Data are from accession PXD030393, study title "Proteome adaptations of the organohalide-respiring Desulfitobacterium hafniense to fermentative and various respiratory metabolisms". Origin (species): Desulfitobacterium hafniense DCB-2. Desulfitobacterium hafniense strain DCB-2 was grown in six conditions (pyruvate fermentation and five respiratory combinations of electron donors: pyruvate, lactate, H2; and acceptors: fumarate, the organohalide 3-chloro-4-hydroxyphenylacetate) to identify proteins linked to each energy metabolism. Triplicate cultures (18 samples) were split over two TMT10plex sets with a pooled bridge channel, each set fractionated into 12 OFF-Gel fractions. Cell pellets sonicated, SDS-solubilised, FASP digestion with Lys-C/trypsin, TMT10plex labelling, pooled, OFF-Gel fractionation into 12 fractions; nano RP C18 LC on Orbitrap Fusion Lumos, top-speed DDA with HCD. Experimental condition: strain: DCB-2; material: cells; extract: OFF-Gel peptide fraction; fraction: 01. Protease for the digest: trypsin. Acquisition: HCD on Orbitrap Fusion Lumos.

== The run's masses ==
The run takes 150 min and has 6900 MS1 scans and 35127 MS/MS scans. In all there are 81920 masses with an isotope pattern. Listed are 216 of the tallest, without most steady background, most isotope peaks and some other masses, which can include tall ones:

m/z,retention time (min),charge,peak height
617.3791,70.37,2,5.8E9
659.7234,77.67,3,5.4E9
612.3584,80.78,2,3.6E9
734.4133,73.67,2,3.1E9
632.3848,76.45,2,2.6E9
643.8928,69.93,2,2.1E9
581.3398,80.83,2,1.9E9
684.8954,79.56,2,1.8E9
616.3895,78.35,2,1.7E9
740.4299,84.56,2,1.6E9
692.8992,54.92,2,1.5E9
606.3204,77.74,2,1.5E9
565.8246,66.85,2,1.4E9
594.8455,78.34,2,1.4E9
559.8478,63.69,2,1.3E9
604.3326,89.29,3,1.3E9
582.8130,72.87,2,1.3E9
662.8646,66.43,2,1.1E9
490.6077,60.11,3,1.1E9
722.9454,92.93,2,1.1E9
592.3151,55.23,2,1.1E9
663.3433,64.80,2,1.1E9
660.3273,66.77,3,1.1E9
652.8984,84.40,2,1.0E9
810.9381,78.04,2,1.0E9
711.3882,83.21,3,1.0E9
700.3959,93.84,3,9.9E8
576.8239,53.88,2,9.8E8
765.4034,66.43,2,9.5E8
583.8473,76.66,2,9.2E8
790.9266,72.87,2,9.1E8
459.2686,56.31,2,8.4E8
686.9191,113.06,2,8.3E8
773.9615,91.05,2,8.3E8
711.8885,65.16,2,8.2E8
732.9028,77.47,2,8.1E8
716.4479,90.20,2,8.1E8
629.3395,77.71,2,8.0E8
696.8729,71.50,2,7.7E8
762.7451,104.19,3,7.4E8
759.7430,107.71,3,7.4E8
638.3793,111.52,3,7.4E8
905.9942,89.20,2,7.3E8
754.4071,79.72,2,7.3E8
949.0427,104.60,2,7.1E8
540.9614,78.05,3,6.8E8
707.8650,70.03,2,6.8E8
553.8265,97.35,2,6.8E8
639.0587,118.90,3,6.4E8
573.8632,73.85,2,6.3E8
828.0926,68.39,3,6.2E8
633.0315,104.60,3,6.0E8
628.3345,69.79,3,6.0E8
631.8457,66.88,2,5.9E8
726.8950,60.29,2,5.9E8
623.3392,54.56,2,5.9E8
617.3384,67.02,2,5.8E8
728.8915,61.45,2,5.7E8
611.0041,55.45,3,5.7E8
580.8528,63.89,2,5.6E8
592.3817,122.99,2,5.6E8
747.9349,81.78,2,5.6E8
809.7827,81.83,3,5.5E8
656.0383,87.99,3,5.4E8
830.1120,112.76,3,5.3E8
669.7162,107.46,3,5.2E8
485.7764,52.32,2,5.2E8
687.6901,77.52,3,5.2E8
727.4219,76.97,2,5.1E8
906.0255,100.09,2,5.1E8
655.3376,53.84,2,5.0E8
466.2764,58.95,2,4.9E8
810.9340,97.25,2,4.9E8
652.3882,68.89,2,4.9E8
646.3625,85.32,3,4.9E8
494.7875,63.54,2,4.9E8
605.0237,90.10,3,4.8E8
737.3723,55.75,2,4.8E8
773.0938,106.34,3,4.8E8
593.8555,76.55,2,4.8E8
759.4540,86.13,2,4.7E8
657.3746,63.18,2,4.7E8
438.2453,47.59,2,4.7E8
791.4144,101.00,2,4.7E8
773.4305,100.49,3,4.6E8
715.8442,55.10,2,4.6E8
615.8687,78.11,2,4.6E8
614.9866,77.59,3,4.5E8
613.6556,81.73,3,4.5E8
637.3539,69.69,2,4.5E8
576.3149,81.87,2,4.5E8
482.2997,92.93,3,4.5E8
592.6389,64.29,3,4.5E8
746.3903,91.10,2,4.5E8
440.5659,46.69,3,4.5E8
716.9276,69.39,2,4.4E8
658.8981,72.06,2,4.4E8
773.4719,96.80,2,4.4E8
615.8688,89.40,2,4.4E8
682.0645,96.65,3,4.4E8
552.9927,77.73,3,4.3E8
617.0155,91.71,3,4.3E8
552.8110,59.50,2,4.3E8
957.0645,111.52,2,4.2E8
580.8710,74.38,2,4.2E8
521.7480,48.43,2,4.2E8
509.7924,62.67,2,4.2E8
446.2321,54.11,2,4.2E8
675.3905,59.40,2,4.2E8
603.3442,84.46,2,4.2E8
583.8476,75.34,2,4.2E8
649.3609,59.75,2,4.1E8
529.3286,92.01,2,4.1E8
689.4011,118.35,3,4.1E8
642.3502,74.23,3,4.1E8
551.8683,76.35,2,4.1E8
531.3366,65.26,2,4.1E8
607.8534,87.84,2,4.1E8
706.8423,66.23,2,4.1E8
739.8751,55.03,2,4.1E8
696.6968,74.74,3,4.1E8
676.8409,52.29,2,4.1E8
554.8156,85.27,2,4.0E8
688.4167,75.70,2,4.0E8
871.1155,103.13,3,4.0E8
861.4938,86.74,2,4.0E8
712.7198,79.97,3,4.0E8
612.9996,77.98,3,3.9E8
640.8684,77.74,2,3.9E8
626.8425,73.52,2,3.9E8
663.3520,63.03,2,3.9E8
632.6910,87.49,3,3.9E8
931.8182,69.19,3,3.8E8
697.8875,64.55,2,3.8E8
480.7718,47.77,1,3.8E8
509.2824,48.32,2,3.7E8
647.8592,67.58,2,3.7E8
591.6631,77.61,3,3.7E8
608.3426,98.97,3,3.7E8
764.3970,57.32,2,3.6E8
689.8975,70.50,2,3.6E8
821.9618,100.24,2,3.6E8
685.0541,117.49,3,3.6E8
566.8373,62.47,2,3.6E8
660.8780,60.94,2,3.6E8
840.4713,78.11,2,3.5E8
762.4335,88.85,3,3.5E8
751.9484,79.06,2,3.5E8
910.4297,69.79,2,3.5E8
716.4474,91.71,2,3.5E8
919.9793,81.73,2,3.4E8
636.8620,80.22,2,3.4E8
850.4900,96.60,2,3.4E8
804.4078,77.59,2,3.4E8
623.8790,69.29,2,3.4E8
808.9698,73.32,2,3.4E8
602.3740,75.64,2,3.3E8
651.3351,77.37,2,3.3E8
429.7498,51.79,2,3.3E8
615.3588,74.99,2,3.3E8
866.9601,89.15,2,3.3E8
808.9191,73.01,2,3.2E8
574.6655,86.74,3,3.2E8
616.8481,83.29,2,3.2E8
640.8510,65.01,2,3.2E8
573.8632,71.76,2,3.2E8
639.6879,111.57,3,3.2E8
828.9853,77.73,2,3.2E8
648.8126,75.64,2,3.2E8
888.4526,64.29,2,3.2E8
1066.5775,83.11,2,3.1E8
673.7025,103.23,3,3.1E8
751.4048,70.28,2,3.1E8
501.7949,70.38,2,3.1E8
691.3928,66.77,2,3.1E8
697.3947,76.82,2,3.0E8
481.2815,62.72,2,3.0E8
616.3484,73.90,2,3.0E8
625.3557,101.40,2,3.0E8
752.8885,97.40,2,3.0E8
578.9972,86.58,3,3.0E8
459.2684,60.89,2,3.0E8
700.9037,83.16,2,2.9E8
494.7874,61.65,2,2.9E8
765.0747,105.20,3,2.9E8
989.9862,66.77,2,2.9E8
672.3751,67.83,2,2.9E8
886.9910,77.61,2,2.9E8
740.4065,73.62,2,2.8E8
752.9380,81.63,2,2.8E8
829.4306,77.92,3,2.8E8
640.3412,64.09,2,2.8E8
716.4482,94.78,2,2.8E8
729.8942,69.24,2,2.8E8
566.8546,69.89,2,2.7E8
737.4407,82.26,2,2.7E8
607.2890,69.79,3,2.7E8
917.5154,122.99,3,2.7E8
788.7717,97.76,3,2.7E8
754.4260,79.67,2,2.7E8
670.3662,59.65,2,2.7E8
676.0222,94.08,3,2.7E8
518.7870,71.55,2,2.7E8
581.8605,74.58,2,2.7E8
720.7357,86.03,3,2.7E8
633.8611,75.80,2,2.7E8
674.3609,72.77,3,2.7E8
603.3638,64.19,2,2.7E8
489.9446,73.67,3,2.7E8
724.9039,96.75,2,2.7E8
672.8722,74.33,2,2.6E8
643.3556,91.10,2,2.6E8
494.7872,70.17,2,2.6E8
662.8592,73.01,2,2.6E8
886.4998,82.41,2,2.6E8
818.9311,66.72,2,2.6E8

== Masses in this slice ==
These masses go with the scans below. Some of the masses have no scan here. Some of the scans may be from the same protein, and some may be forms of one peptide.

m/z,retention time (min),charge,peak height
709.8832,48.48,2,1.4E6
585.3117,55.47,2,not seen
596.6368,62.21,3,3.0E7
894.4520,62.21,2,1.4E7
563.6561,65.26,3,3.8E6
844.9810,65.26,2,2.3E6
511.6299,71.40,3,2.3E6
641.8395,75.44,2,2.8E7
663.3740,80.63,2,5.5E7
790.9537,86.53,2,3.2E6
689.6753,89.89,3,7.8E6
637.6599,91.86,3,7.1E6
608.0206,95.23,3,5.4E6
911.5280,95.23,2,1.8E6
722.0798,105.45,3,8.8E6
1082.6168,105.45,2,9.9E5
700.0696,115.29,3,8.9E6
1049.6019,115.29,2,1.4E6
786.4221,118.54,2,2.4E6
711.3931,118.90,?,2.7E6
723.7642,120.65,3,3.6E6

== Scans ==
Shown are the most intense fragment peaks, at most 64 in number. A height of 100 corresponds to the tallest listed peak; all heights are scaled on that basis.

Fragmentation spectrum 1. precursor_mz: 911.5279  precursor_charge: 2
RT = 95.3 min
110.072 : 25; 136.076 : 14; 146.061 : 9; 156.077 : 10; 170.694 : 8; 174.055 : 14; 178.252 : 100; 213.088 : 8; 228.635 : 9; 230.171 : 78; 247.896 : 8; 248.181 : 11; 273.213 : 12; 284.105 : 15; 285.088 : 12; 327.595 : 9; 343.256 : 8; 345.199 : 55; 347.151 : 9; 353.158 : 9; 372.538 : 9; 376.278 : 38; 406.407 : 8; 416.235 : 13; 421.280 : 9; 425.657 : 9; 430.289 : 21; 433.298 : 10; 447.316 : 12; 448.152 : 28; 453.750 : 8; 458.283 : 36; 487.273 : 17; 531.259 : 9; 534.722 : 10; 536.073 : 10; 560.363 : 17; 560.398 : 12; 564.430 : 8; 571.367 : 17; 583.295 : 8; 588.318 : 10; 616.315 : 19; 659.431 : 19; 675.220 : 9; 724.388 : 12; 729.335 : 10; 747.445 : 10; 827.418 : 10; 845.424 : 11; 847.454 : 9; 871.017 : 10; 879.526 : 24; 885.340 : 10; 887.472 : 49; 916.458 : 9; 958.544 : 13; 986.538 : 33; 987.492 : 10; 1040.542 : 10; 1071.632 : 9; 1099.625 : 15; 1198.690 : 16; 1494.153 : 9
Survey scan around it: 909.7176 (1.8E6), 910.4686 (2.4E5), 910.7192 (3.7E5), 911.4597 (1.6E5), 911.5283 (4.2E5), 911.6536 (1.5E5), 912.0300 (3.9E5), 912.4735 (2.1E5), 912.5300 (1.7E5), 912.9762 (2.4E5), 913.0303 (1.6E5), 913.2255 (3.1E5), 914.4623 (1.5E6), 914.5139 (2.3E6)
Fragment ions: [(376.278, "y1"), (345.199, "b1"), (458.283, "b2"), (571.367, "b3"), (887.472, "b6"), (986.538, "b7"), (1099.625, "b8"), (1198.690, "b9"), (560.363, "y3-CH4SO"), (659.431, "y4-CH4SO"), (430.289, "a2"), (958.544, "a7"), (1071.632, "a8"), (879.526, "parent-CH4SO(2+)"), (230.171, "cleaved tag")]
Proposed sequence: (+229.16)-DLLNSDVIVM(+15.99)TK(+229.16), probability 0.99

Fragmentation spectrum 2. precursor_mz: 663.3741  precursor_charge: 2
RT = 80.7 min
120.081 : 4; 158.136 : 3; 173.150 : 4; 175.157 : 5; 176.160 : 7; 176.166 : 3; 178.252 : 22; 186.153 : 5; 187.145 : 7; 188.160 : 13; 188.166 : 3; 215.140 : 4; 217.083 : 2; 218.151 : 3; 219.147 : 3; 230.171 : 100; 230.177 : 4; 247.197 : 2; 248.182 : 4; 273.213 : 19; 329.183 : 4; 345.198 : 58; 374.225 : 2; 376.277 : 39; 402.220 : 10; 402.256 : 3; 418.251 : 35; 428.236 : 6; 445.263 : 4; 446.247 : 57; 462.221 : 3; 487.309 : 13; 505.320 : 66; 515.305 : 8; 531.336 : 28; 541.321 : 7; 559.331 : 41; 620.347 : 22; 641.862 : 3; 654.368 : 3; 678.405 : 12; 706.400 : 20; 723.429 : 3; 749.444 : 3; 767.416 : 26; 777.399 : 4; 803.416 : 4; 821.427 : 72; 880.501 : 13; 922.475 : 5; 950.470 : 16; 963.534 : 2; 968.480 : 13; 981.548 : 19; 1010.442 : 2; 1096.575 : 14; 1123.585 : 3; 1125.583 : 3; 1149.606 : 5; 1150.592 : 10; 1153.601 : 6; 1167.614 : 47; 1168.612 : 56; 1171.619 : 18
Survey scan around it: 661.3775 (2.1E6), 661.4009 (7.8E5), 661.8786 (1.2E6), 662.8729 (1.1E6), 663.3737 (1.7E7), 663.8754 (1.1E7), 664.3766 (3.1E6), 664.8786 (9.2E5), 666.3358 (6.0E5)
Fragment ions: [(376.277, "y1"), (505.320, "y2"), (620.347, "y3"), (767.416, "y4"), (880.501, "y5"), (981.548, "y6"), (345.198, "b1"), (446.247, "b2"), (559.331, "b3"), (706.400, "b4"), (821.427, "b5"), (950.470, "b6"), (487.309, "y2-H2O"), (963.534, "y6-H2O"), (428.236, "b2-H2O"), (541.321, "b3-H2O"), (803.416, "b5-H2O"), (418.251, "a2"), (531.336, "a3"), (678.405, "a4"), (922.475, "a6"), (654.368, "parent-H2O(2+)"), (187.145, "int(TL-CO)"), (215.140, "int(TL)"), (120.081, "imm. F"), (230.171, "cleaved tag")]
Proposed sequence: (+229.16)-DTLFDEK(+229.16), probability 0.99

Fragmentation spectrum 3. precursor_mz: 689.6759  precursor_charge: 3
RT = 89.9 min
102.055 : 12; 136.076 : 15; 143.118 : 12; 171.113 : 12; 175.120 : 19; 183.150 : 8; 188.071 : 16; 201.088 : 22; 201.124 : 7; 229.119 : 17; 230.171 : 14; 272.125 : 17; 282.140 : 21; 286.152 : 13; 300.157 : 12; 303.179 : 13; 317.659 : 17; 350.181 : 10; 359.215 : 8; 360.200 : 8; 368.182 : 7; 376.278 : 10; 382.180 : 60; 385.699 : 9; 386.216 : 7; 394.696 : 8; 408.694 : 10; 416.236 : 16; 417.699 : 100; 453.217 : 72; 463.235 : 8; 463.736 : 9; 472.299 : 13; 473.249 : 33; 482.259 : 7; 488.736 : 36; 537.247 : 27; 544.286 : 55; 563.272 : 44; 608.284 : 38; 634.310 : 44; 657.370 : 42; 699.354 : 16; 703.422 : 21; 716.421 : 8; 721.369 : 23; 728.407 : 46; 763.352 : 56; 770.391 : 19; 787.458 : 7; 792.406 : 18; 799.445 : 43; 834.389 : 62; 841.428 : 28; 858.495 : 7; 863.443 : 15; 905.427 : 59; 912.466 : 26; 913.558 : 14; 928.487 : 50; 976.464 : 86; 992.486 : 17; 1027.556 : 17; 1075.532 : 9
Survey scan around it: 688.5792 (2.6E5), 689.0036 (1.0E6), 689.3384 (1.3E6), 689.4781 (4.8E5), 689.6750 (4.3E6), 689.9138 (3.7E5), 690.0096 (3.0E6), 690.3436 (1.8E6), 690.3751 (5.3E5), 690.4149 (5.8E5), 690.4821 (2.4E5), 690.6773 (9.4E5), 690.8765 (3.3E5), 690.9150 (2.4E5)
Fragment ions: [(175.120, "y1"), (303.179, "y2"), (537.247, "y4"), (608.284, "y5"), (721.369, "y6"), (792.406, "y7"), (863.443, "y8"), (992.486, "y9"), (416.236, "b2"), (563.272, "b3"), (634.310, "b4"), (763.352, "b5"), (834.389, "b6"), (905.427, "b7"), (976.464, "b8"), (1075.532, "b9"), (286.152, "y2-NH3"), (386.216, "y3-CH4SO"), (473.249, "y4-CH4SO"), (544.286, "y5-CH4SO"), (657.370, "y6-CH4SO"), (728.407, "y7-CH4SO"), (799.445, "y8-CH4SO"), (928.487, "y9-CH4SO"), (1027.556, "y10-CH4SO"), (699.354, "b5-CH4SO"), (770.391, "b6-CH4SO"), (841.428, "b7-CH4SO"), (912.466, "b8-CH4SO"), (272.125, "int(AEA)"), (300.157, "int(AVE)"), (102.055, "imm. E"), (230.171, "cleaved tag")]
Proposed sequence: (+229.16)-GEM(+15.99)AEAAAVEAALASM(+15.99)QR, probability 0.99

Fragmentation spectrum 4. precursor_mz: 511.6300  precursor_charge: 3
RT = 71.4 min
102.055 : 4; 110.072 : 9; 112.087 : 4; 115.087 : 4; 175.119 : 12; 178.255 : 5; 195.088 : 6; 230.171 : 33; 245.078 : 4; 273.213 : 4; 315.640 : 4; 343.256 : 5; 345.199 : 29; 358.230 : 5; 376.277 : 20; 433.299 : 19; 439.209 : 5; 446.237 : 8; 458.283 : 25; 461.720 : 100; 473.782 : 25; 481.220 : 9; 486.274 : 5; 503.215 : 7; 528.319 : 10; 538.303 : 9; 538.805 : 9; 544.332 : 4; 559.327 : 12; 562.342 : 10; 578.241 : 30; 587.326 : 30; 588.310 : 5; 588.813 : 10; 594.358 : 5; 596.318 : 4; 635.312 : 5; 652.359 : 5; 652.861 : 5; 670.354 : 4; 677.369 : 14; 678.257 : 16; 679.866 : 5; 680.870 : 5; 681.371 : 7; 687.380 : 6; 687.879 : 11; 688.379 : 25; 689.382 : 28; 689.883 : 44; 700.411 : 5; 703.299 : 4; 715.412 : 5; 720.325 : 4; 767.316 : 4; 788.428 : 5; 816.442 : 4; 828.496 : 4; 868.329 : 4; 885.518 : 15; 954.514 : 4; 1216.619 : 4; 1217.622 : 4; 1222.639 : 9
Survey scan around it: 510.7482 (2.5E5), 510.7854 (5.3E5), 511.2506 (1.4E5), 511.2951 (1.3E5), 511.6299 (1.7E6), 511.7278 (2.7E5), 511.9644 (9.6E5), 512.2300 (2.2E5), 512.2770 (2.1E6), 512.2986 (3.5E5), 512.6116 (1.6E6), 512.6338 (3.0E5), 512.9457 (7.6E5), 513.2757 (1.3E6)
Fragment ions: [(376.277, "y1"), (433.299, "y2"), (562.342, "y3"), (677.369, "y4"), (473.782, "y6(2+)"), (538.303, "y7(2+)"), (343.256, "b1"), (458.283, "b2"), (587.326, "b3"), (700.411, "b4"), (486.274, "b6(2+)"), (544.332, "y3-H2O"), (816.442, "y5-NH3"), (954.514, "b6-NH3"), (559.327, "a3"), (102.055, "imm. E"), (112.087, "imm. R-NH3"), (230.171, "cleaved tag"), (538.805, "y7(2+) isotope")]
Proposed sequence: (+229.16)-LDELRDEGK(+229.16), probability 0.99

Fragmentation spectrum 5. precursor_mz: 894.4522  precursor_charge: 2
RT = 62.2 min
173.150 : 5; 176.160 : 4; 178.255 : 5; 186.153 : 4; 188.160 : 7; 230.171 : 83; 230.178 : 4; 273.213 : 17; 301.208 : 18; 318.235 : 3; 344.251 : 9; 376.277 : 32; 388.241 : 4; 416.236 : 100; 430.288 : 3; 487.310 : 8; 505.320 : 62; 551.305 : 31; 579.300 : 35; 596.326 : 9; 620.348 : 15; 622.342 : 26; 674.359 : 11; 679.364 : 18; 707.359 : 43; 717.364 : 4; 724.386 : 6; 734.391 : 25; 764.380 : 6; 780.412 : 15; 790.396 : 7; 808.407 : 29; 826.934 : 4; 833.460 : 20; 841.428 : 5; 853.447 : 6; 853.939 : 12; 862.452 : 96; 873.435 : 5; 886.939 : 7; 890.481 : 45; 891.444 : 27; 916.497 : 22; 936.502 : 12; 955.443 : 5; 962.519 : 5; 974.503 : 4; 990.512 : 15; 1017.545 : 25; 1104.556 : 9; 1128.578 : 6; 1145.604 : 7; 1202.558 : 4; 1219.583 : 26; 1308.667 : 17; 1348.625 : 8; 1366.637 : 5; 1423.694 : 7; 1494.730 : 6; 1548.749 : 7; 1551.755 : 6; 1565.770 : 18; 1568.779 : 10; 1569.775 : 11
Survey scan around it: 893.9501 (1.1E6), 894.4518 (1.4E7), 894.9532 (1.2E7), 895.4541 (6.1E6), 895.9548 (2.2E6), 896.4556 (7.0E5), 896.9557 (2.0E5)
Fragment ions: [(376.277, "y1"), (505.320, "y2"), (620.348, "y3"), (734.391, "y4"), (833.460, "y5"), (301.208, "b1"), (416.236, "b2"), (579.300, "b3"), (707.359, "b4"), (808.407, "b5"), (955.443, "b6"), (487.310, "y2-H2O"), (717.364, "y4-NH3"), (916.497, "y6-CH4SO"), (1017.545, "y7-CH4SO"), (1145.604, "y8-CH4SO"), (1308.667, "y9-CH4SO"), (1423.694, "y10-CH4SO"), (790.396, "b5-H2O"), (891.444, "b6-CH4SO"), (990.512, "b7-CH4SO"), (1104.556, "b8-CH4SO"), (1219.583, "b9-CH4SO"), (1348.625, "b10-CH4SO"), (273.213, "a1"), (388.241, "a2"), (551.305, "a3"), (679.364, "a4"), (780.412, "a5"), (862.452, "parent-CH4SO(2+)"), (230.171, "cleaved tag")]
Proposed sequence: (+229.16)-ADYQTM(+15.99)VNDEK(+229.16), probability 0.99

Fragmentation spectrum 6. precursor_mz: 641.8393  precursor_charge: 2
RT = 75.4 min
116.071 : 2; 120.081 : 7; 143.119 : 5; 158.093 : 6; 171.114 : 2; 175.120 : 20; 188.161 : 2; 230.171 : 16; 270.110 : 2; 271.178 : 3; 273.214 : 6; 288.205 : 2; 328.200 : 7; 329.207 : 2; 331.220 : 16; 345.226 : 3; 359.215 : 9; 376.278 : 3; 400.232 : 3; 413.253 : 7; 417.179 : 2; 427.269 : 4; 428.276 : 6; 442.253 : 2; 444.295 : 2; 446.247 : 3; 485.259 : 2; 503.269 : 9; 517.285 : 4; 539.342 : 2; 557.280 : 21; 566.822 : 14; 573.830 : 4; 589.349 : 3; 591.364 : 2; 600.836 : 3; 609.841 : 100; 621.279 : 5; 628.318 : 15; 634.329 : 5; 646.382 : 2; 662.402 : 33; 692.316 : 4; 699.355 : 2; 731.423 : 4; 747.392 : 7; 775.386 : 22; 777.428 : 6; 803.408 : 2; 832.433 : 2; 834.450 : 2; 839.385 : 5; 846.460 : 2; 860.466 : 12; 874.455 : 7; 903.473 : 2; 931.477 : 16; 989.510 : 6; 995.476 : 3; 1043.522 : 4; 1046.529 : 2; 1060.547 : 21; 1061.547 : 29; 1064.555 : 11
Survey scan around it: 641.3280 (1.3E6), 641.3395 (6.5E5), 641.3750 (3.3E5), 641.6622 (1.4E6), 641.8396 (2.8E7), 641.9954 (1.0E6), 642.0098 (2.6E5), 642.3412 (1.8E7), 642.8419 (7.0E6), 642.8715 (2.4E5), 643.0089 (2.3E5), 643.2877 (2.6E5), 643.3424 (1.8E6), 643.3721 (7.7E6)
Fragment ions: [(175.120, "y1"), (288.205, "y2"), (345.226, "y3"), (444.295, "y4"), (591.364, "y5"), (662.402, "y6"), (777.428, "y7"), (359.215, "b1"), (621.279, "b3"), (692.316, "b4"), (839.385, "b5"), (995.476, "b7"), (158.093, "y1-NH3"), (271.178, "y2-NH3"), (328.200, "y3-NH3"), (427.269, "y4-NH3"), (860.466, "y8-CH4SO"), (442.253, "b2-CH4SO"), (557.280, "b3-CH4SO"), (628.318, "b4-CH4SO"), (775.386, "b5-CH4SO"), (874.455, "b6-CH4SO"), (931.477, "b7-CH4SO"), (331.220, "a1"), (609.841, "parent-CH4SO(2+)"), (120.081, "imm. F"), (230.171, "cleaved tag")]
Proposed sequence: (+229.16)-EM(+15.99)DAFVGIR, probability 0.99

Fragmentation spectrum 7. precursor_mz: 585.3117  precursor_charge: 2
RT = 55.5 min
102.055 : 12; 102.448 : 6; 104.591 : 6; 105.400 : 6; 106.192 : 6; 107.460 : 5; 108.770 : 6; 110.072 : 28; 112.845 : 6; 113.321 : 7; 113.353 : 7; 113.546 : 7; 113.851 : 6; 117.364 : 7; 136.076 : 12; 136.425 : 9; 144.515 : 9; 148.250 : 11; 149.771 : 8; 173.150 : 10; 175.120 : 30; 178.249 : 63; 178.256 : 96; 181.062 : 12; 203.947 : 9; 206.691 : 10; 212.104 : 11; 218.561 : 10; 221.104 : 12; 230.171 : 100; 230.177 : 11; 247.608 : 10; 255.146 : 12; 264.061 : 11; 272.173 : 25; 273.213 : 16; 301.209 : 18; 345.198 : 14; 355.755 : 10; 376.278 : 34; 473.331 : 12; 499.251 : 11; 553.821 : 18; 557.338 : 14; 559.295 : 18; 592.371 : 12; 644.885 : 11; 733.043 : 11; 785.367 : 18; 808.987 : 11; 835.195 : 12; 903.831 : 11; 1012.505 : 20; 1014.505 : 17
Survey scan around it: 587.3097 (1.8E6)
Fragment ions: [(175.120, "y1"), (272.173, "y2"), (345.198, "b1"), (785.367, "b5"), (255.146, "y2-NH3"), (230.171, "cleaved tag")]
Proposed sequence: (+229.16)-DDNPNLPR, probability 0.55; else something unlisted, probability 0.45

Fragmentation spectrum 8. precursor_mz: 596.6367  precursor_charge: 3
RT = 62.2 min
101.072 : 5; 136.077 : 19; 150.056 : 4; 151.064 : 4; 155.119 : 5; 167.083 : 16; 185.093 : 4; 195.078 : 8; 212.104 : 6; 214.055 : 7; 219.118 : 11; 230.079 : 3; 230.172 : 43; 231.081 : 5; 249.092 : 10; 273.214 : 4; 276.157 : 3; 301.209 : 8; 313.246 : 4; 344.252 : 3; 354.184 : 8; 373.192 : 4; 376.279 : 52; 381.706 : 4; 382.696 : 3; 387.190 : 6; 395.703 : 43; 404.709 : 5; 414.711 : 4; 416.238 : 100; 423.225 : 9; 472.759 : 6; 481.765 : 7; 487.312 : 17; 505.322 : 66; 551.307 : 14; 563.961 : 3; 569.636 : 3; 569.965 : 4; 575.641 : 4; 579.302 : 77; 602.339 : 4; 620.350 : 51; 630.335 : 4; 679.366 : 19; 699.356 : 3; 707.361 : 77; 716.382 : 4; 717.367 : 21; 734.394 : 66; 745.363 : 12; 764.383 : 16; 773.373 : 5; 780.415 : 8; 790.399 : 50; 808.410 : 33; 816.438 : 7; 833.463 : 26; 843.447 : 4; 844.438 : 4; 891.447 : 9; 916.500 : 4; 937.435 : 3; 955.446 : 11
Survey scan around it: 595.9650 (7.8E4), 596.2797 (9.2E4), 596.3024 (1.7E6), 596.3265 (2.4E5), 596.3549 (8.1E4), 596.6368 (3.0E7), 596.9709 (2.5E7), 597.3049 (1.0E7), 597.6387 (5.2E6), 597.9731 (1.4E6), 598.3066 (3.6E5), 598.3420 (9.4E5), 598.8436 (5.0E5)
The same neutral mass as scan 5, at another charge and at about the same time. The peaks in common include scan 5's b4, b5, b6, y1, y2, y3, y4 and y5.
Fragment ions: [(376.279, "y1"), (505.322, "y2"), (620.350, "y3"), (734.394, "y4"), (833.463, "y5"), (301.209, "b1"), (416.238, "b2"), (579.302, "b3"), (707.361, "b4"), (808.410, "b5"), (955.446, "b6"), (487.312, "y2-H2O"), (602.339, "y3-H2O"), (716.382, "y4-H2O"), (717.367, "y4-NH3"), (816.438, "y5-NH3"), (916.500, "y6-CH4SO"), (790.399, "b5-H2O"), (891.447, "b6-CH4SO"), (937.435, "b6-H2O"), (273.214, "a1"), (551.307, "a3"), (679.366, "a4"), (780.415, "a5"), (230.079, "int(ND)"), (231.081, "int(TM(+15.99)-H2O)"), (249.092, "int(TM(+15.99))"), (101.072, "imm. Q"), (136.077, "imm. Y"), (230.172, "cleaved tag")]
Proposed sequence: (+229.16)-ADYQTM(+15.99)VNDEK(+229.16), probability 0.99

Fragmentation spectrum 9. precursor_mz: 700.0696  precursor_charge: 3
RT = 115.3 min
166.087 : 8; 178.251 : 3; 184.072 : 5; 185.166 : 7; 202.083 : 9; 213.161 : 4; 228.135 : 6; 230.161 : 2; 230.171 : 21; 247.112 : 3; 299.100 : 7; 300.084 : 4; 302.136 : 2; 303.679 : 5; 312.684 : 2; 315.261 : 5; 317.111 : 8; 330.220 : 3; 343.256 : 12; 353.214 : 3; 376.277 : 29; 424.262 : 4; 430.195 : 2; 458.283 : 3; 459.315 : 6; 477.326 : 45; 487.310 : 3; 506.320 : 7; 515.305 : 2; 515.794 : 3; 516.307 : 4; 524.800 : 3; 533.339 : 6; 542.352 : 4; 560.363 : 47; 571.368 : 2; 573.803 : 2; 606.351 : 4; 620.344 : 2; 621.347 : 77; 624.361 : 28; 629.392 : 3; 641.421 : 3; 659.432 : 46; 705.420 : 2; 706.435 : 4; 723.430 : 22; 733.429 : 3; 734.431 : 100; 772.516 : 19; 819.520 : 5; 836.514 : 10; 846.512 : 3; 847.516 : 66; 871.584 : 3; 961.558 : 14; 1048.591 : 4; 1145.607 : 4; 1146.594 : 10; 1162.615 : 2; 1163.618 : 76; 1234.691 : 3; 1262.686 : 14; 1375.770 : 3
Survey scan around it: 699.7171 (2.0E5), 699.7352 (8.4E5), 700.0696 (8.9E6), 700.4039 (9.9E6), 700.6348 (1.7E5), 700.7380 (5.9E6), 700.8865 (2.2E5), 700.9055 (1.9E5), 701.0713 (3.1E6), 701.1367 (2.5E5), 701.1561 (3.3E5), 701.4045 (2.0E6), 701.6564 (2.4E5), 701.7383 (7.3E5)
Relative to scan 1, the neutral mass is about 276.15 Da heavier. Recurring here: that scan's y1. Shifted by that mass: scan 1's b1 to 621.347 (b3 here), b2 to 734.431 (b4 here), b3 to 847.516 (b5 here), b6 to 1163.618 (b8 here), b7 to 1262.686 (b9 here).
Fragment ions: [(376.277, "y1"), (477.326, "y2"), (624.361, "y3"), (312.684, "y3(2+)"), (723.430, "y4"), (836.514, "y5"), (343.256, "b1"), (506.320, "b2"), (621.347, "b3"), (734.431, "b4"), (847.516, "b5"), (961.558, "b6"), (1048.591, "b7"), (1163.618, "b8"), (1262.686, "b9"), (1375.770, "b10"), (459.315, "y2-H2O"), (230.161, "y2-H2O(2+)"), (560.363, "y3-CH4SO"), (606.351, "y3-H2O"), (303.679, "y3-H2O(2+)"), (659.432, "y4-CH4SO"), (705.420, "y4-H2O"), (353.214, "y4-H2O(2+)"), (772.516, "y5-CH4SO"), (871.584, "y6-CH4SO"), (1145.607, "b8-H2O"), (1146.594, "b8-NH3"), (315.261, "a1"), (706.435, "a4"), (819.520, "a5"), (1234.691, "a9"), (184.072, "int(NS-H2O)"), (185.166, "int(VI-CO)"), (202.083, "int(NS)"), (213.161, "int(VI)"), (228.135, "int(LN)"), (247.112, "int(VM(+15.99))"), (299.100, "int(NSD-H2O)"), (302.136, "int(SDV)"), (317.111, "int(NSD)"), (430.195, "int(LNSD)"), (230.171, "cleaved tag")]
Proposed sequence: (+229.16)-IYDLLNSDVIVM(+15.99)TK(+229.16), probability 0.99

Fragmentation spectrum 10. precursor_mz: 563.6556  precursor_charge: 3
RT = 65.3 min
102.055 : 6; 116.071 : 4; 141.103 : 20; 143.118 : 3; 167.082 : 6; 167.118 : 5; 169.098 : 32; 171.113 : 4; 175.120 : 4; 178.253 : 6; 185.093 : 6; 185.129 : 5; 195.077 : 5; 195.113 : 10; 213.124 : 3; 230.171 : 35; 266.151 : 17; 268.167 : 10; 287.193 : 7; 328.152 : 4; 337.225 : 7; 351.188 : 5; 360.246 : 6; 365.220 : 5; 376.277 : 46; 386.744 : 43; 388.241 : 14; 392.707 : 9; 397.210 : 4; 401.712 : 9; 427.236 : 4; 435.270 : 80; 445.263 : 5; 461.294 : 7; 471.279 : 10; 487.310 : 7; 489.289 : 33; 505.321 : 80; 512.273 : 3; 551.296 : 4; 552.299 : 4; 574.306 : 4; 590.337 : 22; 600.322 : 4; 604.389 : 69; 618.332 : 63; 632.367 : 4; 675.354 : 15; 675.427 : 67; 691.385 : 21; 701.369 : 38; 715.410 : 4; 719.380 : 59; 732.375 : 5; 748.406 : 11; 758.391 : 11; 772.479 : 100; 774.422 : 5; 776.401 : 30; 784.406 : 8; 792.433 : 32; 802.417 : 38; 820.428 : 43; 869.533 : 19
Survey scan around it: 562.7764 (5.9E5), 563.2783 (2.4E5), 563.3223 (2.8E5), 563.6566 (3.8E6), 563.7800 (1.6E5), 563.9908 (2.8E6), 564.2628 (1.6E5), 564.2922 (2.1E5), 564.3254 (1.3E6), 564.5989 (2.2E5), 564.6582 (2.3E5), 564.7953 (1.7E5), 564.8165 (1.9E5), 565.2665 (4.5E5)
Fragment ions: [(376.277, "y1"), (505.321, "y2"), (604.389, "y3"), (675.427, "y4"), (772.479, "y5"), (386.744, "y5(2+)"), (869.533, "y6"), (435.270, "y6(2+)"), (287.193, "b1"), (388.241, "b2"), (489.289, "b3"), (618.332, "b4"), (719.380, "b5"), (820.428, "b6"), (487.310, "y2-H2O"), (471.279, "b3-H2O"), (600.322, "b4-H2O"), (701.369, "b5-H2O"), (802.417, "b6-H2O"), (360.246, "a2"), (461.294, "a3"), (590.337, "a4"), (691.385, "a5"), (792.433, "a6"), (141.103, "int(PA-CO)"), (143.118, "int(AV-CO)"), (167.118, "int(PP-CO)"), (169.098, "int(PA)"), (171.113, "int(AV)"), (195.113, "int(PP)"), (266.151, "int(PPA)"), (268.167, "int(PAV)"), (365.220, "int(PPAV)"), (397.210, "int(TTPP)"), (102.055, "imm. E"), (230.171, "cleaved tag")]
Proposed sequence: (+229.16)-GTTETTPPAVEK(+229.16), probability 0.99

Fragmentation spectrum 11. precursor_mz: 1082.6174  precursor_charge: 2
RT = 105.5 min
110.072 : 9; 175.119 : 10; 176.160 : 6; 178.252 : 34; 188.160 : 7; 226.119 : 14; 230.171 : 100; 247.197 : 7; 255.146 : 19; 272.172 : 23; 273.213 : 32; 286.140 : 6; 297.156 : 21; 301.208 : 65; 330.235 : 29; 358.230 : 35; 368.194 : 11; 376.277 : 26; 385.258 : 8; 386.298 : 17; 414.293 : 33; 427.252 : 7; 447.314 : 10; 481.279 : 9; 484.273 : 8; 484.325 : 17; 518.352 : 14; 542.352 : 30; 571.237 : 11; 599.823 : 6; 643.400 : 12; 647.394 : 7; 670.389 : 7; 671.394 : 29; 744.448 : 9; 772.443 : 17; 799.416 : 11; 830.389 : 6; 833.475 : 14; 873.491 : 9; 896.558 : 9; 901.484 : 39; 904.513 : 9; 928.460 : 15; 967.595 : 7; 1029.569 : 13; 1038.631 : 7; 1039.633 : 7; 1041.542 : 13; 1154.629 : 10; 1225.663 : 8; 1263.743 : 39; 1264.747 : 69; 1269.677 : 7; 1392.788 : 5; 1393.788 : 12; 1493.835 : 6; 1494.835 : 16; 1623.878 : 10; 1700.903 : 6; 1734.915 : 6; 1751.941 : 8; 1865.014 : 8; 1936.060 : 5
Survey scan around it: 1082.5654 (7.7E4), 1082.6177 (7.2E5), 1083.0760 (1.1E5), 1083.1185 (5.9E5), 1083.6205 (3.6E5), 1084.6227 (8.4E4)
Fragment ions: [(175.119, "y1"), (272.172, "y2"), (385.258, "y3"), (484.325, "y4"), (670.389, "y6"), (896.558, "y8"), (967.595, "y9"), (1038.631, "y10"), (1263.743, "y12"), (1392.788, "y13"), (1493.835, "y14"), (301.208, "b1"), (414.293, "b2"), (542.352, "b3"), (671.394, "b4"), (772.443, "b5"), (901.484, "b6"), (1494.835, "b12"), (255.146, "y2-NH3"), (273.213, "a1"), (386.298, "a2"), (643.400, "a4"), (744.448, "a5"), (873.491, "a6"), (226.119, "int(PQ)"), (286.140, "int(GEV)"), (297.156, "int(PQA)"), (368.194, "int(PQAA)"), (481.279, "int(PQAAL)"), (230.171, "cleaved tag"), (1039.633, "y10 isotope")]
Proposed sequence: (+229.16)-AIQETEPQAALIGEVLPR, probability 0.99

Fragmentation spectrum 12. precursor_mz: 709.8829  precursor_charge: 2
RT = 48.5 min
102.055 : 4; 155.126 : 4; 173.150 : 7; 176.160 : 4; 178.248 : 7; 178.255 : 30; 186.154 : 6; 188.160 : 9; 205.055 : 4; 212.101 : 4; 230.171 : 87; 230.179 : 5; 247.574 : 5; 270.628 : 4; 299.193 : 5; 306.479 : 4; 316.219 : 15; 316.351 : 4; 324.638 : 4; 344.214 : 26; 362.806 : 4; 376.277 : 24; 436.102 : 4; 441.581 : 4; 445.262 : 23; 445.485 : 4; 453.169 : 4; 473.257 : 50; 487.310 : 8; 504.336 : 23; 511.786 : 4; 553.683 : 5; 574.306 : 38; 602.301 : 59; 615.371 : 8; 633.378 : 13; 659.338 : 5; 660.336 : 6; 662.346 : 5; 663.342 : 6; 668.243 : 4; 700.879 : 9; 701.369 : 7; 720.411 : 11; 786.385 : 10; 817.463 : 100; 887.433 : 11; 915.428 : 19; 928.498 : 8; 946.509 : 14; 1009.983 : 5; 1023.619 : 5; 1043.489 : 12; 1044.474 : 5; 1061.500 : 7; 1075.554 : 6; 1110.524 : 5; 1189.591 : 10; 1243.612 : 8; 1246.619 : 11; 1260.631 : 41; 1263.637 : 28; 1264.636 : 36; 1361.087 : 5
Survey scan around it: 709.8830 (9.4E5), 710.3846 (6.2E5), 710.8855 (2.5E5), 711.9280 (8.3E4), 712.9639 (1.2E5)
Fragment ions: [(376.277, "y1"), (504.336, "y2"), (633.378, "y3"), (720.411, "y4"), (817.463, "y5"), (946.509, "y6"), (1075.554, "y7"), (344.214, "b1"), (473.257, "b2"), (602.301, "b3"), (786.385, "b5"), (915.428, "b6"), (1043.489, "b7"), (487.310, "y2-NH3"), (615.371, "y3-H2O"), (928.498, "y6-H2O"), (316.219, "a1"), (445.262, "a2"), (574.306, "a3"), (887.433, "a6"), (700.879, "parent-H2O(2+)"), (701.369, "parent-NH3(2+)"), (102.055, "imm. E"), (230.171, "cleaved tag")]
Proposed sequence: (+229.16)-NEEPSEQK(+229.16), probability 0.99

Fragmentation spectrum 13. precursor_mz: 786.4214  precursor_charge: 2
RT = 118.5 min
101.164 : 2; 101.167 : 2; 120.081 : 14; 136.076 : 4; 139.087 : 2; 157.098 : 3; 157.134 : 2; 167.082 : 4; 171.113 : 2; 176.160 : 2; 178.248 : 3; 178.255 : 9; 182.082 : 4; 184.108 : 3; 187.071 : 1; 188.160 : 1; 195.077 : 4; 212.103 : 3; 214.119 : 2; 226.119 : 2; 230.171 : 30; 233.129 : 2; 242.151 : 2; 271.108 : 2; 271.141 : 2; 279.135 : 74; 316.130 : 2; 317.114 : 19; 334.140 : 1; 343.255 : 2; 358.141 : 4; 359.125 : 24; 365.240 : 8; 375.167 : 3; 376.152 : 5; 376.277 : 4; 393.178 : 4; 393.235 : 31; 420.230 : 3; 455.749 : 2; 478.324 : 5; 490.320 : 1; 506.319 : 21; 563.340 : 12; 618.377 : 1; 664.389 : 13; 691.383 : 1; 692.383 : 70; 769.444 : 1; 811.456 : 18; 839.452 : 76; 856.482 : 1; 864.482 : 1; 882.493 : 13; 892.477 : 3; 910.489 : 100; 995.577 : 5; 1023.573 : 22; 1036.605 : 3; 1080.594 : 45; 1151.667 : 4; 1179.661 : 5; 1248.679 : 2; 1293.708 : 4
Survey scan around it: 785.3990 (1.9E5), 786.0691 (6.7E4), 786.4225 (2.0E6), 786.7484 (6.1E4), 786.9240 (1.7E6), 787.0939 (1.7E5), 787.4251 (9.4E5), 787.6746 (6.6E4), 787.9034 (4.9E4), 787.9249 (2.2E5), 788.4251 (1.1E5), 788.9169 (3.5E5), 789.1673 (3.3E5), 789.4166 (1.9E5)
Fragment ions: [(182.082, "y1"), (279.135, "y2"), (393.178, "y3"), (393.235, "b1"), (506.319, "b2"), (563.340, "b3"), (692.383, "b4"), (839.452, "b5"), (910.489, "b6"), (1023.573, "b7"), (1080.594, "b8"), (1179.661, "b9"), (1293.708, "b10"), (375.167, "y3-H2O"), (376.152, "y3-NH3"), (892.477, "b6-H2O"), (365.240, "a1"), (478.324, "a2"), (664.389, "a4"), (811.456, "a5"), (882.493, "a6"), (995.577, "a7"), (1151.667, "a9"), (157.098, "int(GV)"), (171.113, "int(IG)"), (184.108, "int(NP-CO)"), (187.071, "int(GE)"), (212.103, "int(NP)"), (214.119, "int(VN)"), (242.151, "int(AIG)"), (271.141, "int(GVN)"), (316.130, "int(GEF-H2O)"), (334.140, "int(GEF)"), (120.081, "imm. F"), (136.076, "imm. Y"), (230.171, "cleaved tag")]
Proposed sequence: (+229.16)-YIGEFAIGVNPY, probability 0.99

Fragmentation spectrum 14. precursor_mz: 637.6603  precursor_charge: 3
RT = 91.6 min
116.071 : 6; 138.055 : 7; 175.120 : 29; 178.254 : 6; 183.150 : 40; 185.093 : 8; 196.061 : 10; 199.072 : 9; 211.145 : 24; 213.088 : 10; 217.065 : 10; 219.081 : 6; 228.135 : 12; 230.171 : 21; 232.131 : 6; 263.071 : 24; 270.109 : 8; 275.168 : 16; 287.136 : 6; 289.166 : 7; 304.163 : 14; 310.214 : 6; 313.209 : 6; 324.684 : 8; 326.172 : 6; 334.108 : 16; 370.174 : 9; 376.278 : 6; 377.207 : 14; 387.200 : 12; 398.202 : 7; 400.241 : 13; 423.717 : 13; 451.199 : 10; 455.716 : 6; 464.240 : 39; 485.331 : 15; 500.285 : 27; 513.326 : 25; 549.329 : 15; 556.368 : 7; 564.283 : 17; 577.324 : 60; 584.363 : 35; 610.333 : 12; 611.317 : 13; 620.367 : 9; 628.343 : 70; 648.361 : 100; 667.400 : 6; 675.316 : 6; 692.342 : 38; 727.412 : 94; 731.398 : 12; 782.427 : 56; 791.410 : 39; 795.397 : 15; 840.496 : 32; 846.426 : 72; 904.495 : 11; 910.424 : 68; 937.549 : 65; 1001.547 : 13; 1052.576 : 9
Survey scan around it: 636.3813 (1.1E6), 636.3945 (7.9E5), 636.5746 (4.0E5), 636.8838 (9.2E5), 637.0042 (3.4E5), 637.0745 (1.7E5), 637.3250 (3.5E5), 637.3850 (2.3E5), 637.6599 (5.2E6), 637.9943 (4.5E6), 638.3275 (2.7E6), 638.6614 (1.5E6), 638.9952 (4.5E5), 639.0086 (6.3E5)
Fragment ions: [(175.120, "y1"), (304.163, "y2"), (451.199, "y3"), (564.283, "y4"), (692.342, "y5"), (791.410, "y6"), (904.495, "y7"), (1001.547, "y8"), (795.397, "b5"), (910.424, "b6"), (287.136, "y2-NH3"), (500.285, "y4-CH4SO"), (628.343, "y5-CH4SO"), (675.316, "y5-NH3"), (727.412, "y6-CH4SO"), (387.200, "y6-H2O(2+)"), (840.496, "y7-CH4SO"), (937.549, "y8-CH4SO"), (1052.576, "y9-CH4SO"), (230.171, "cleaved tag")]
Proposed sequence: (+229.16)-M(+31.99)SLAMDPLVQLM(+15.99)ER, probability 0.60; else (+229.16)-MSLAM(+31.99)DPLVQLM(+15.99)ER, probability 0.25

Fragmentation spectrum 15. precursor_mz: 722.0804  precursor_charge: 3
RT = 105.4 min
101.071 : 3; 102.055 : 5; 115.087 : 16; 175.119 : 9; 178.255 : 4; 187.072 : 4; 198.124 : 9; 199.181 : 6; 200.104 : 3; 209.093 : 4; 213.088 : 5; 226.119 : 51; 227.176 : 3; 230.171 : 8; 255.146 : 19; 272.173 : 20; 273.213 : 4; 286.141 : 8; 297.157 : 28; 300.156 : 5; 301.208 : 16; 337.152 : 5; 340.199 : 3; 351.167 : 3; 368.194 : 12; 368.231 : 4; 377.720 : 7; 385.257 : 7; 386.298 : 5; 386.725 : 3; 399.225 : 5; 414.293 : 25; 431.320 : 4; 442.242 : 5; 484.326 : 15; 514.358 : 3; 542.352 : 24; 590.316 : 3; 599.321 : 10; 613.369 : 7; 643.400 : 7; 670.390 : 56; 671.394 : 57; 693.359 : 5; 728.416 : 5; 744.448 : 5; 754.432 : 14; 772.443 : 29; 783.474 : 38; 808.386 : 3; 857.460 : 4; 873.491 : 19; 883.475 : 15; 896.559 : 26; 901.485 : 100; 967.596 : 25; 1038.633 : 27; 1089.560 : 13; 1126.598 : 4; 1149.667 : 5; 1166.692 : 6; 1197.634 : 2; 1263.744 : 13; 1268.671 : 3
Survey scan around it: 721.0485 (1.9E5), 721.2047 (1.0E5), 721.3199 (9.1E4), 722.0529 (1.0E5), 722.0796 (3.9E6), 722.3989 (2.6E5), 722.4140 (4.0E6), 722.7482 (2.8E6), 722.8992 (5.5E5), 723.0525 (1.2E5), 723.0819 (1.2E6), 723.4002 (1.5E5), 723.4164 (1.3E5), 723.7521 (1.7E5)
The same neutral mass as scan 11, at another charge and at about the same time. Shared peaks include that scan's y2, y3, y4, y6, y8, y9, y10 and y12.
Fragment ions: [(175.119, "y1"), (272.173, "y2"), (385.257, "y3"), (484.326, "y4"), (613.369, "y5"), (670.390, "y6"), (783.474, "y7"), (896.559, "y8"), (967.596, "y9"), (1038.633, "y10"), (1166.692, "y11"), (1263.744, "y12"), (301.208, "b1"), (414.293, "b2"), (542.352, "b3"), (671.394, "b4"), (772.443, "b5"), (901.485, "b6"), (1126.598, "b8"), (1197.634, "b9"), (1268.671, "b10"), (255.146, "y2-NH3"), (368.231, "y3-NH3"), (1149.667, "y11-NH3"), (754.432, "b5-H2O"), (883.475, "b6-H2O"), (273.213, "a1"), (386.298, "a2"), (514.358, "a3"), (643.400, "a4"), (744.448, "a5"), (873.491, "a6"), (187.072, "int(GE)"), (198.124, "int(PQ-CO)"), (199.181, "int(LI-CO)"), (200.104, "int(QA)"), (226.119, "int(PQ)"), (227.176, "int(LI)"), (286.141, "int(GEV)"), (297.157, "int(PQA)"), (300.156, "int(IGE)"), (368.194, "int(PQAA)"), (399.225, "int(IGEV)"), (101.071, "imm. Q"), (102.055, "imm. E"), (230.171, "cleaved tag")]
Proposed sequence: (+229.16)-AIQETEPQAALIGEVLPR, probability 0.99

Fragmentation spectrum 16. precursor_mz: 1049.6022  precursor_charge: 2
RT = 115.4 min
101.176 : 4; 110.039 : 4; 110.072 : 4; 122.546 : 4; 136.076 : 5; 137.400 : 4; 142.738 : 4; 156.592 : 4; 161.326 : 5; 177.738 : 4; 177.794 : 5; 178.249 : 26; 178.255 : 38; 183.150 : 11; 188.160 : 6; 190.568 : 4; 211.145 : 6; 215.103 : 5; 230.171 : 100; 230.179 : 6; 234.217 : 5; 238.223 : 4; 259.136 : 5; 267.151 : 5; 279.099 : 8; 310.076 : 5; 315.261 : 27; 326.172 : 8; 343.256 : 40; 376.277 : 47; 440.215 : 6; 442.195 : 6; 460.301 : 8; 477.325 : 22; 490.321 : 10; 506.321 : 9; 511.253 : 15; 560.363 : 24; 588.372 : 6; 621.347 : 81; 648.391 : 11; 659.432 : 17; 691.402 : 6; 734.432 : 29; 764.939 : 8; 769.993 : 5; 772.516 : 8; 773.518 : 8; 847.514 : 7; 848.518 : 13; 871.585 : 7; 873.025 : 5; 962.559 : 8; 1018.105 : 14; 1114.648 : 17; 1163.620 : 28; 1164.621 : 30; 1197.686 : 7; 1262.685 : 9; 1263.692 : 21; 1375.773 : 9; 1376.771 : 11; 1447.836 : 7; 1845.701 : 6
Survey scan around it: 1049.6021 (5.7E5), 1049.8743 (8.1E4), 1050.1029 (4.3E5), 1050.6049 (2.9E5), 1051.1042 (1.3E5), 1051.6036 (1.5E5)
Same neutral mass as scan 9, at another charge and at about the same time. The peaks in common include scan 9's b3, b4, b5, b8, b9, b10, y1 and y2.
Fragment ions: [(376.277, "y1"), (477.325, "y2"), (343.256, "b1"), (506.321, "b2"), (621.347, "b3"), (734.432, "b4"), (847.514, "b5"), (1163.620, "b8"), (1262.685, "b9"), (1375.773, "b10"), (460.301, "y2-NH3"), (560.363, "y3-CH4SO"), (659.432, "y4-CH4SO"), (772.516, "y5-CH4SO"), (871.585, "y6-CH4SO"), (315.261, "a1"), (136.076, "imm. Y"), (230.171, "cleaved tag"), (1164.621, "b8 isotope"), (1376.771, "b10 isotope")]
Proposed sequence: (+229.16)-IYDLLNSDVIVM(+15.99)TK(+229.16), probability 0.99

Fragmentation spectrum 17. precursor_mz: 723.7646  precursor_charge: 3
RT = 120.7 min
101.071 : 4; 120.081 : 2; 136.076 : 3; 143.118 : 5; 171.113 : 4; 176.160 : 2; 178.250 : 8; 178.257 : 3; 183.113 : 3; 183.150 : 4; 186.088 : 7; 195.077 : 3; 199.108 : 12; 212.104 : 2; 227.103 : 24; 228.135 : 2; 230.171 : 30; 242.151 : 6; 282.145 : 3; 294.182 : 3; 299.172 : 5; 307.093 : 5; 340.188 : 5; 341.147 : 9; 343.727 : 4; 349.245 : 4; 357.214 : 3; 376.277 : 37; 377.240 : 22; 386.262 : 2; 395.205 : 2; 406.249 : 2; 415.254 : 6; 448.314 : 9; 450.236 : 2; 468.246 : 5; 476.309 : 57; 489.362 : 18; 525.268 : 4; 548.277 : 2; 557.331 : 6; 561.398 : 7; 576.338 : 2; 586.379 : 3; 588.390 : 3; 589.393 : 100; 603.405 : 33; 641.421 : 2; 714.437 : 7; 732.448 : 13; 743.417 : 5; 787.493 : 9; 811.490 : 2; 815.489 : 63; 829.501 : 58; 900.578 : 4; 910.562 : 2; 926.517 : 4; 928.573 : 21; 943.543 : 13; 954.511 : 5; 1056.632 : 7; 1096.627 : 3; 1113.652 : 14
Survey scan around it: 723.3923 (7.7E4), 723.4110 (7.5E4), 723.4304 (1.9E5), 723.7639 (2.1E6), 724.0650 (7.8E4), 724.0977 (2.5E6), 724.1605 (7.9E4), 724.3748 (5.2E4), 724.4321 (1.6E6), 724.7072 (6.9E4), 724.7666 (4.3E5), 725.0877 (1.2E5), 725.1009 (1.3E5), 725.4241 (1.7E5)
Fragment ions: [(376.277, "y1"), (489.362, "y2"), (603.405, "y3"), (732.448, "y4"), (829.501, "y5"), (415.254, "y5(2+)"), (943.543, "y6"), (557.331, "y8(2+)"), (377.240, "b1"), (476.309, "b2"), (589.393, "b3"), (815.489, "b5"), (928.573, "b6"), (1056.632, "b7"), (1113.652, "b8"), (586.379, "y3-NH3"), (714.437, "y4-H2O"), (811.490, "y5-H2O"), (406.249, "y5-H2O(2+)"), (926.517, "y6-NH3"), (910.562, "b6-H2O"), (1096.627, "b8-NH3"), (349.245, "a1"), (448.314, "a2"), (561.398, "a3"), (787.493, "a5"), (900.578, "a6"), (143.118, "int(GL-CO)"), (171.113, "int(GL)"), (186.088, "int(QG)"), (199.108, "int(PE-CO)"), (212.104, "int(NP)"), (227.103, "int(PE)"), (228.135, "int(LN)"), (242.151, "int(LQ)"), (299.172, "int(LQG)"), (340.188, "int(IPE)"), (341.147, "int(NPE)"), (468.246, "int(PELQ)"), (525.268, "int(PELQG)"), (101.071, "imm. Q"), (120.081, "imm. F"), (230.171, "cleaved tag")]
Proposed sequence: (+229.16)-FVIPELQGLNPENLK(+229.16), probability 0.99

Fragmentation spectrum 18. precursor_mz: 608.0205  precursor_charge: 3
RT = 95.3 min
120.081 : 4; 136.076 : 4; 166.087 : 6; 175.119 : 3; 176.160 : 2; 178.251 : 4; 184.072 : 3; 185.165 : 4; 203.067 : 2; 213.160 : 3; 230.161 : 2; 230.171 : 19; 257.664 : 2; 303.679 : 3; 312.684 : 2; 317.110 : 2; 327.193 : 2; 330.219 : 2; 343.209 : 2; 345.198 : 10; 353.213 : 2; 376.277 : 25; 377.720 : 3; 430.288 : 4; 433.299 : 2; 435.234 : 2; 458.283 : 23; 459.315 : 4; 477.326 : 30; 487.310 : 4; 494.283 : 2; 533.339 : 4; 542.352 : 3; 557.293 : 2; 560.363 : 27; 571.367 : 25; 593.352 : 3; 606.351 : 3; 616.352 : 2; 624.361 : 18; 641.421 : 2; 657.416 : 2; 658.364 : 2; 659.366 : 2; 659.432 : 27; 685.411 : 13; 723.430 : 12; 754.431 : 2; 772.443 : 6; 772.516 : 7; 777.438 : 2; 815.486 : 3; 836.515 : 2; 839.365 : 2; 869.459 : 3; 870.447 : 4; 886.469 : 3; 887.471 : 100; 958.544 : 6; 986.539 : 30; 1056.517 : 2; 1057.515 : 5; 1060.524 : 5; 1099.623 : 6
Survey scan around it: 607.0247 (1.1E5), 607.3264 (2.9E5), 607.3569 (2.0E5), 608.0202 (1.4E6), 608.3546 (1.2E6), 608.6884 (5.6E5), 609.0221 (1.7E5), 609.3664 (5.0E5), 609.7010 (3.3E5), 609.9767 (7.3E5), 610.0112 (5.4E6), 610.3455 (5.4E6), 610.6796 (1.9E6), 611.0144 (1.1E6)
Same neutral mass as scan 1, in a different charge state and at about the same time. Shared peaks include scan 1's b1, b2, b3, b6, b7, b8 and y1.
Fragment ions: [(376.277, "y1"), (477.326, "y2"), (624.361, "y3"), (312.684, "y3(2+)"), (723.430, "y4"), (836.515, "y5"), (345.198, "b1"), (458.283, "b2"), (571.367, "b3"), (685.411, "b4"), (772.443, "b5"), (887.471, "b6"), (986.539, "b7"), (1099.623, "b8"), (459.315, "y2-H2O"), (230.161, "y2-H2O(2+)"), (560.363, "y3-CH4SO"), (606.351, "y3-H2O"), (303.679, "y3-H2O(2+)"), (659.432, "y4-CH4SO"), (353.213, "y4-H2O(2+)"), (772.516, "y5-CH4SO"), (754.431, "b5-H2O"), (869.459, "b6-H2O"), (870.447, "b6-NH3"), (430.288, "a2"), (657.416, "a4"), (958.544, "a7"), (185.165, "int(VI-CO)"), (203.067, "int(SD)"), (213.160, "int(VI)"), (317.110, "int(NSD)"), (230.171, "cleaved tag")]
Proposed sequence: (+229.16)-DLLNSDVIVM(+15.99)TK(+229.16), probability 0.99

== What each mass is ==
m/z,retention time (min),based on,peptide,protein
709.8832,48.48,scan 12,(+229.16)-NEEPSEQK(+229.16),DUF5671 domain-containing protein (B8FQ34)
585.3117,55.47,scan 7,(+229.16)-DDNPNLPR (uncertain),"ALB of Homo sapiens, a contaminant, if the peptide is right"
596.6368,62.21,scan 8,(+229.16)-ADYQTM(+15.99)VNDEK(+229.16),DUF5671 domain-containing protein (B8FQ34)
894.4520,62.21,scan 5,(+229.16)-ADYQTM(+15.99)VNDEK(+229.16),DUF5671 domain-containing protein (B8FQ34)
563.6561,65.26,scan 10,(+229.16)-GTTETTPPAVEK(+229.16),DUF5671 domain-containing protein (B8FQ34)
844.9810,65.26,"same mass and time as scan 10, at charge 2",(+229.16)-GTTETTPPAVEK(+229.16),DUF5671 domain-containing protein (B8FQ34)
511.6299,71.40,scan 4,(+229.16)-LDELRDEGK(+229.16),"ALB of Homo sapiens, a contaminant"
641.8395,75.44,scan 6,(+229.16)-EM(+15.99)DAFVGIR,Putative aminopeptidase (B8FTI6)
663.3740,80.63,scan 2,(+229.16)-DTLFDEK(+229.16),Putative aminopeptidase (B8FTI6)
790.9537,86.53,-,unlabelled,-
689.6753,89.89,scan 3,(+229.16)-GEM(+15.99)AEAAAVEAALASM(+15.99)QR,selD
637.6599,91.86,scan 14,(+229.16)-M(+31.99)SLAMDPLVQLM(+15.99)ER (site uncertain),Putative aminopeptidase (B8FTI6)
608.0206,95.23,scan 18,(+229.16)-DLLNSDVIVM(+15.99)TK(+229.16),rplD
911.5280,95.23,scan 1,(+229.16)-DLLNSDVIVM(+15.99)TK(+229.16),rplD
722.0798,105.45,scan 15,(+229.16)-AIQETEPQAALIGEVLPR,selD
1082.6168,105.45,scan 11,(+229.16)-AIQETEPQAALIGEVLPR,selD
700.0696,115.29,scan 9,(+229.16)-IYDLLNSDVIVM(+15.99)TK(+229.16),rplD
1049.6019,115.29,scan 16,(+229.16)-IYDLLNSDVIVM(+15.99)TK(+229.16),rplD
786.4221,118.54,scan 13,(+229.16)-YIGEFAIGVNPY,Putative aminopeptidase (B8FTI6)
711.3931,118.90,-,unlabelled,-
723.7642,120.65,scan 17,(+229.16)-FVIPELQGLNPENLK(+229.16),Putative aminopeptidase (B8FTI6)

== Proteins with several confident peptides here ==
- Scans 1, 9, 16 and 18: 2 peptides of Large ribosomal subunit protein uL4 (rplD, B8G1W7). These scans cover residues 183-196 of its 207 residues.
- Scans 2, 6, 13, 14 and 17: 5 peptides of Putative aminopeptidase (Dhaf_2391, B8FTI6). These scans cover residues 87-95, 168-181, 278-289, 296-302 and 356-370 of its 370 residues.
- Scans 3, 11 and 15: 2 peptides of Selenide, water dikinase (selD, B8FWU2). These scans cover residues 185-202 and 315-332 of its 340 residues.
- Scans 5, 8, 10 and 12: 3 peptides of DUF5671 domain-containing protein (Dhaf_3477, B8FQ34). These scans cover residues 34-41, 100-111 and 118-128 of its 163 residues.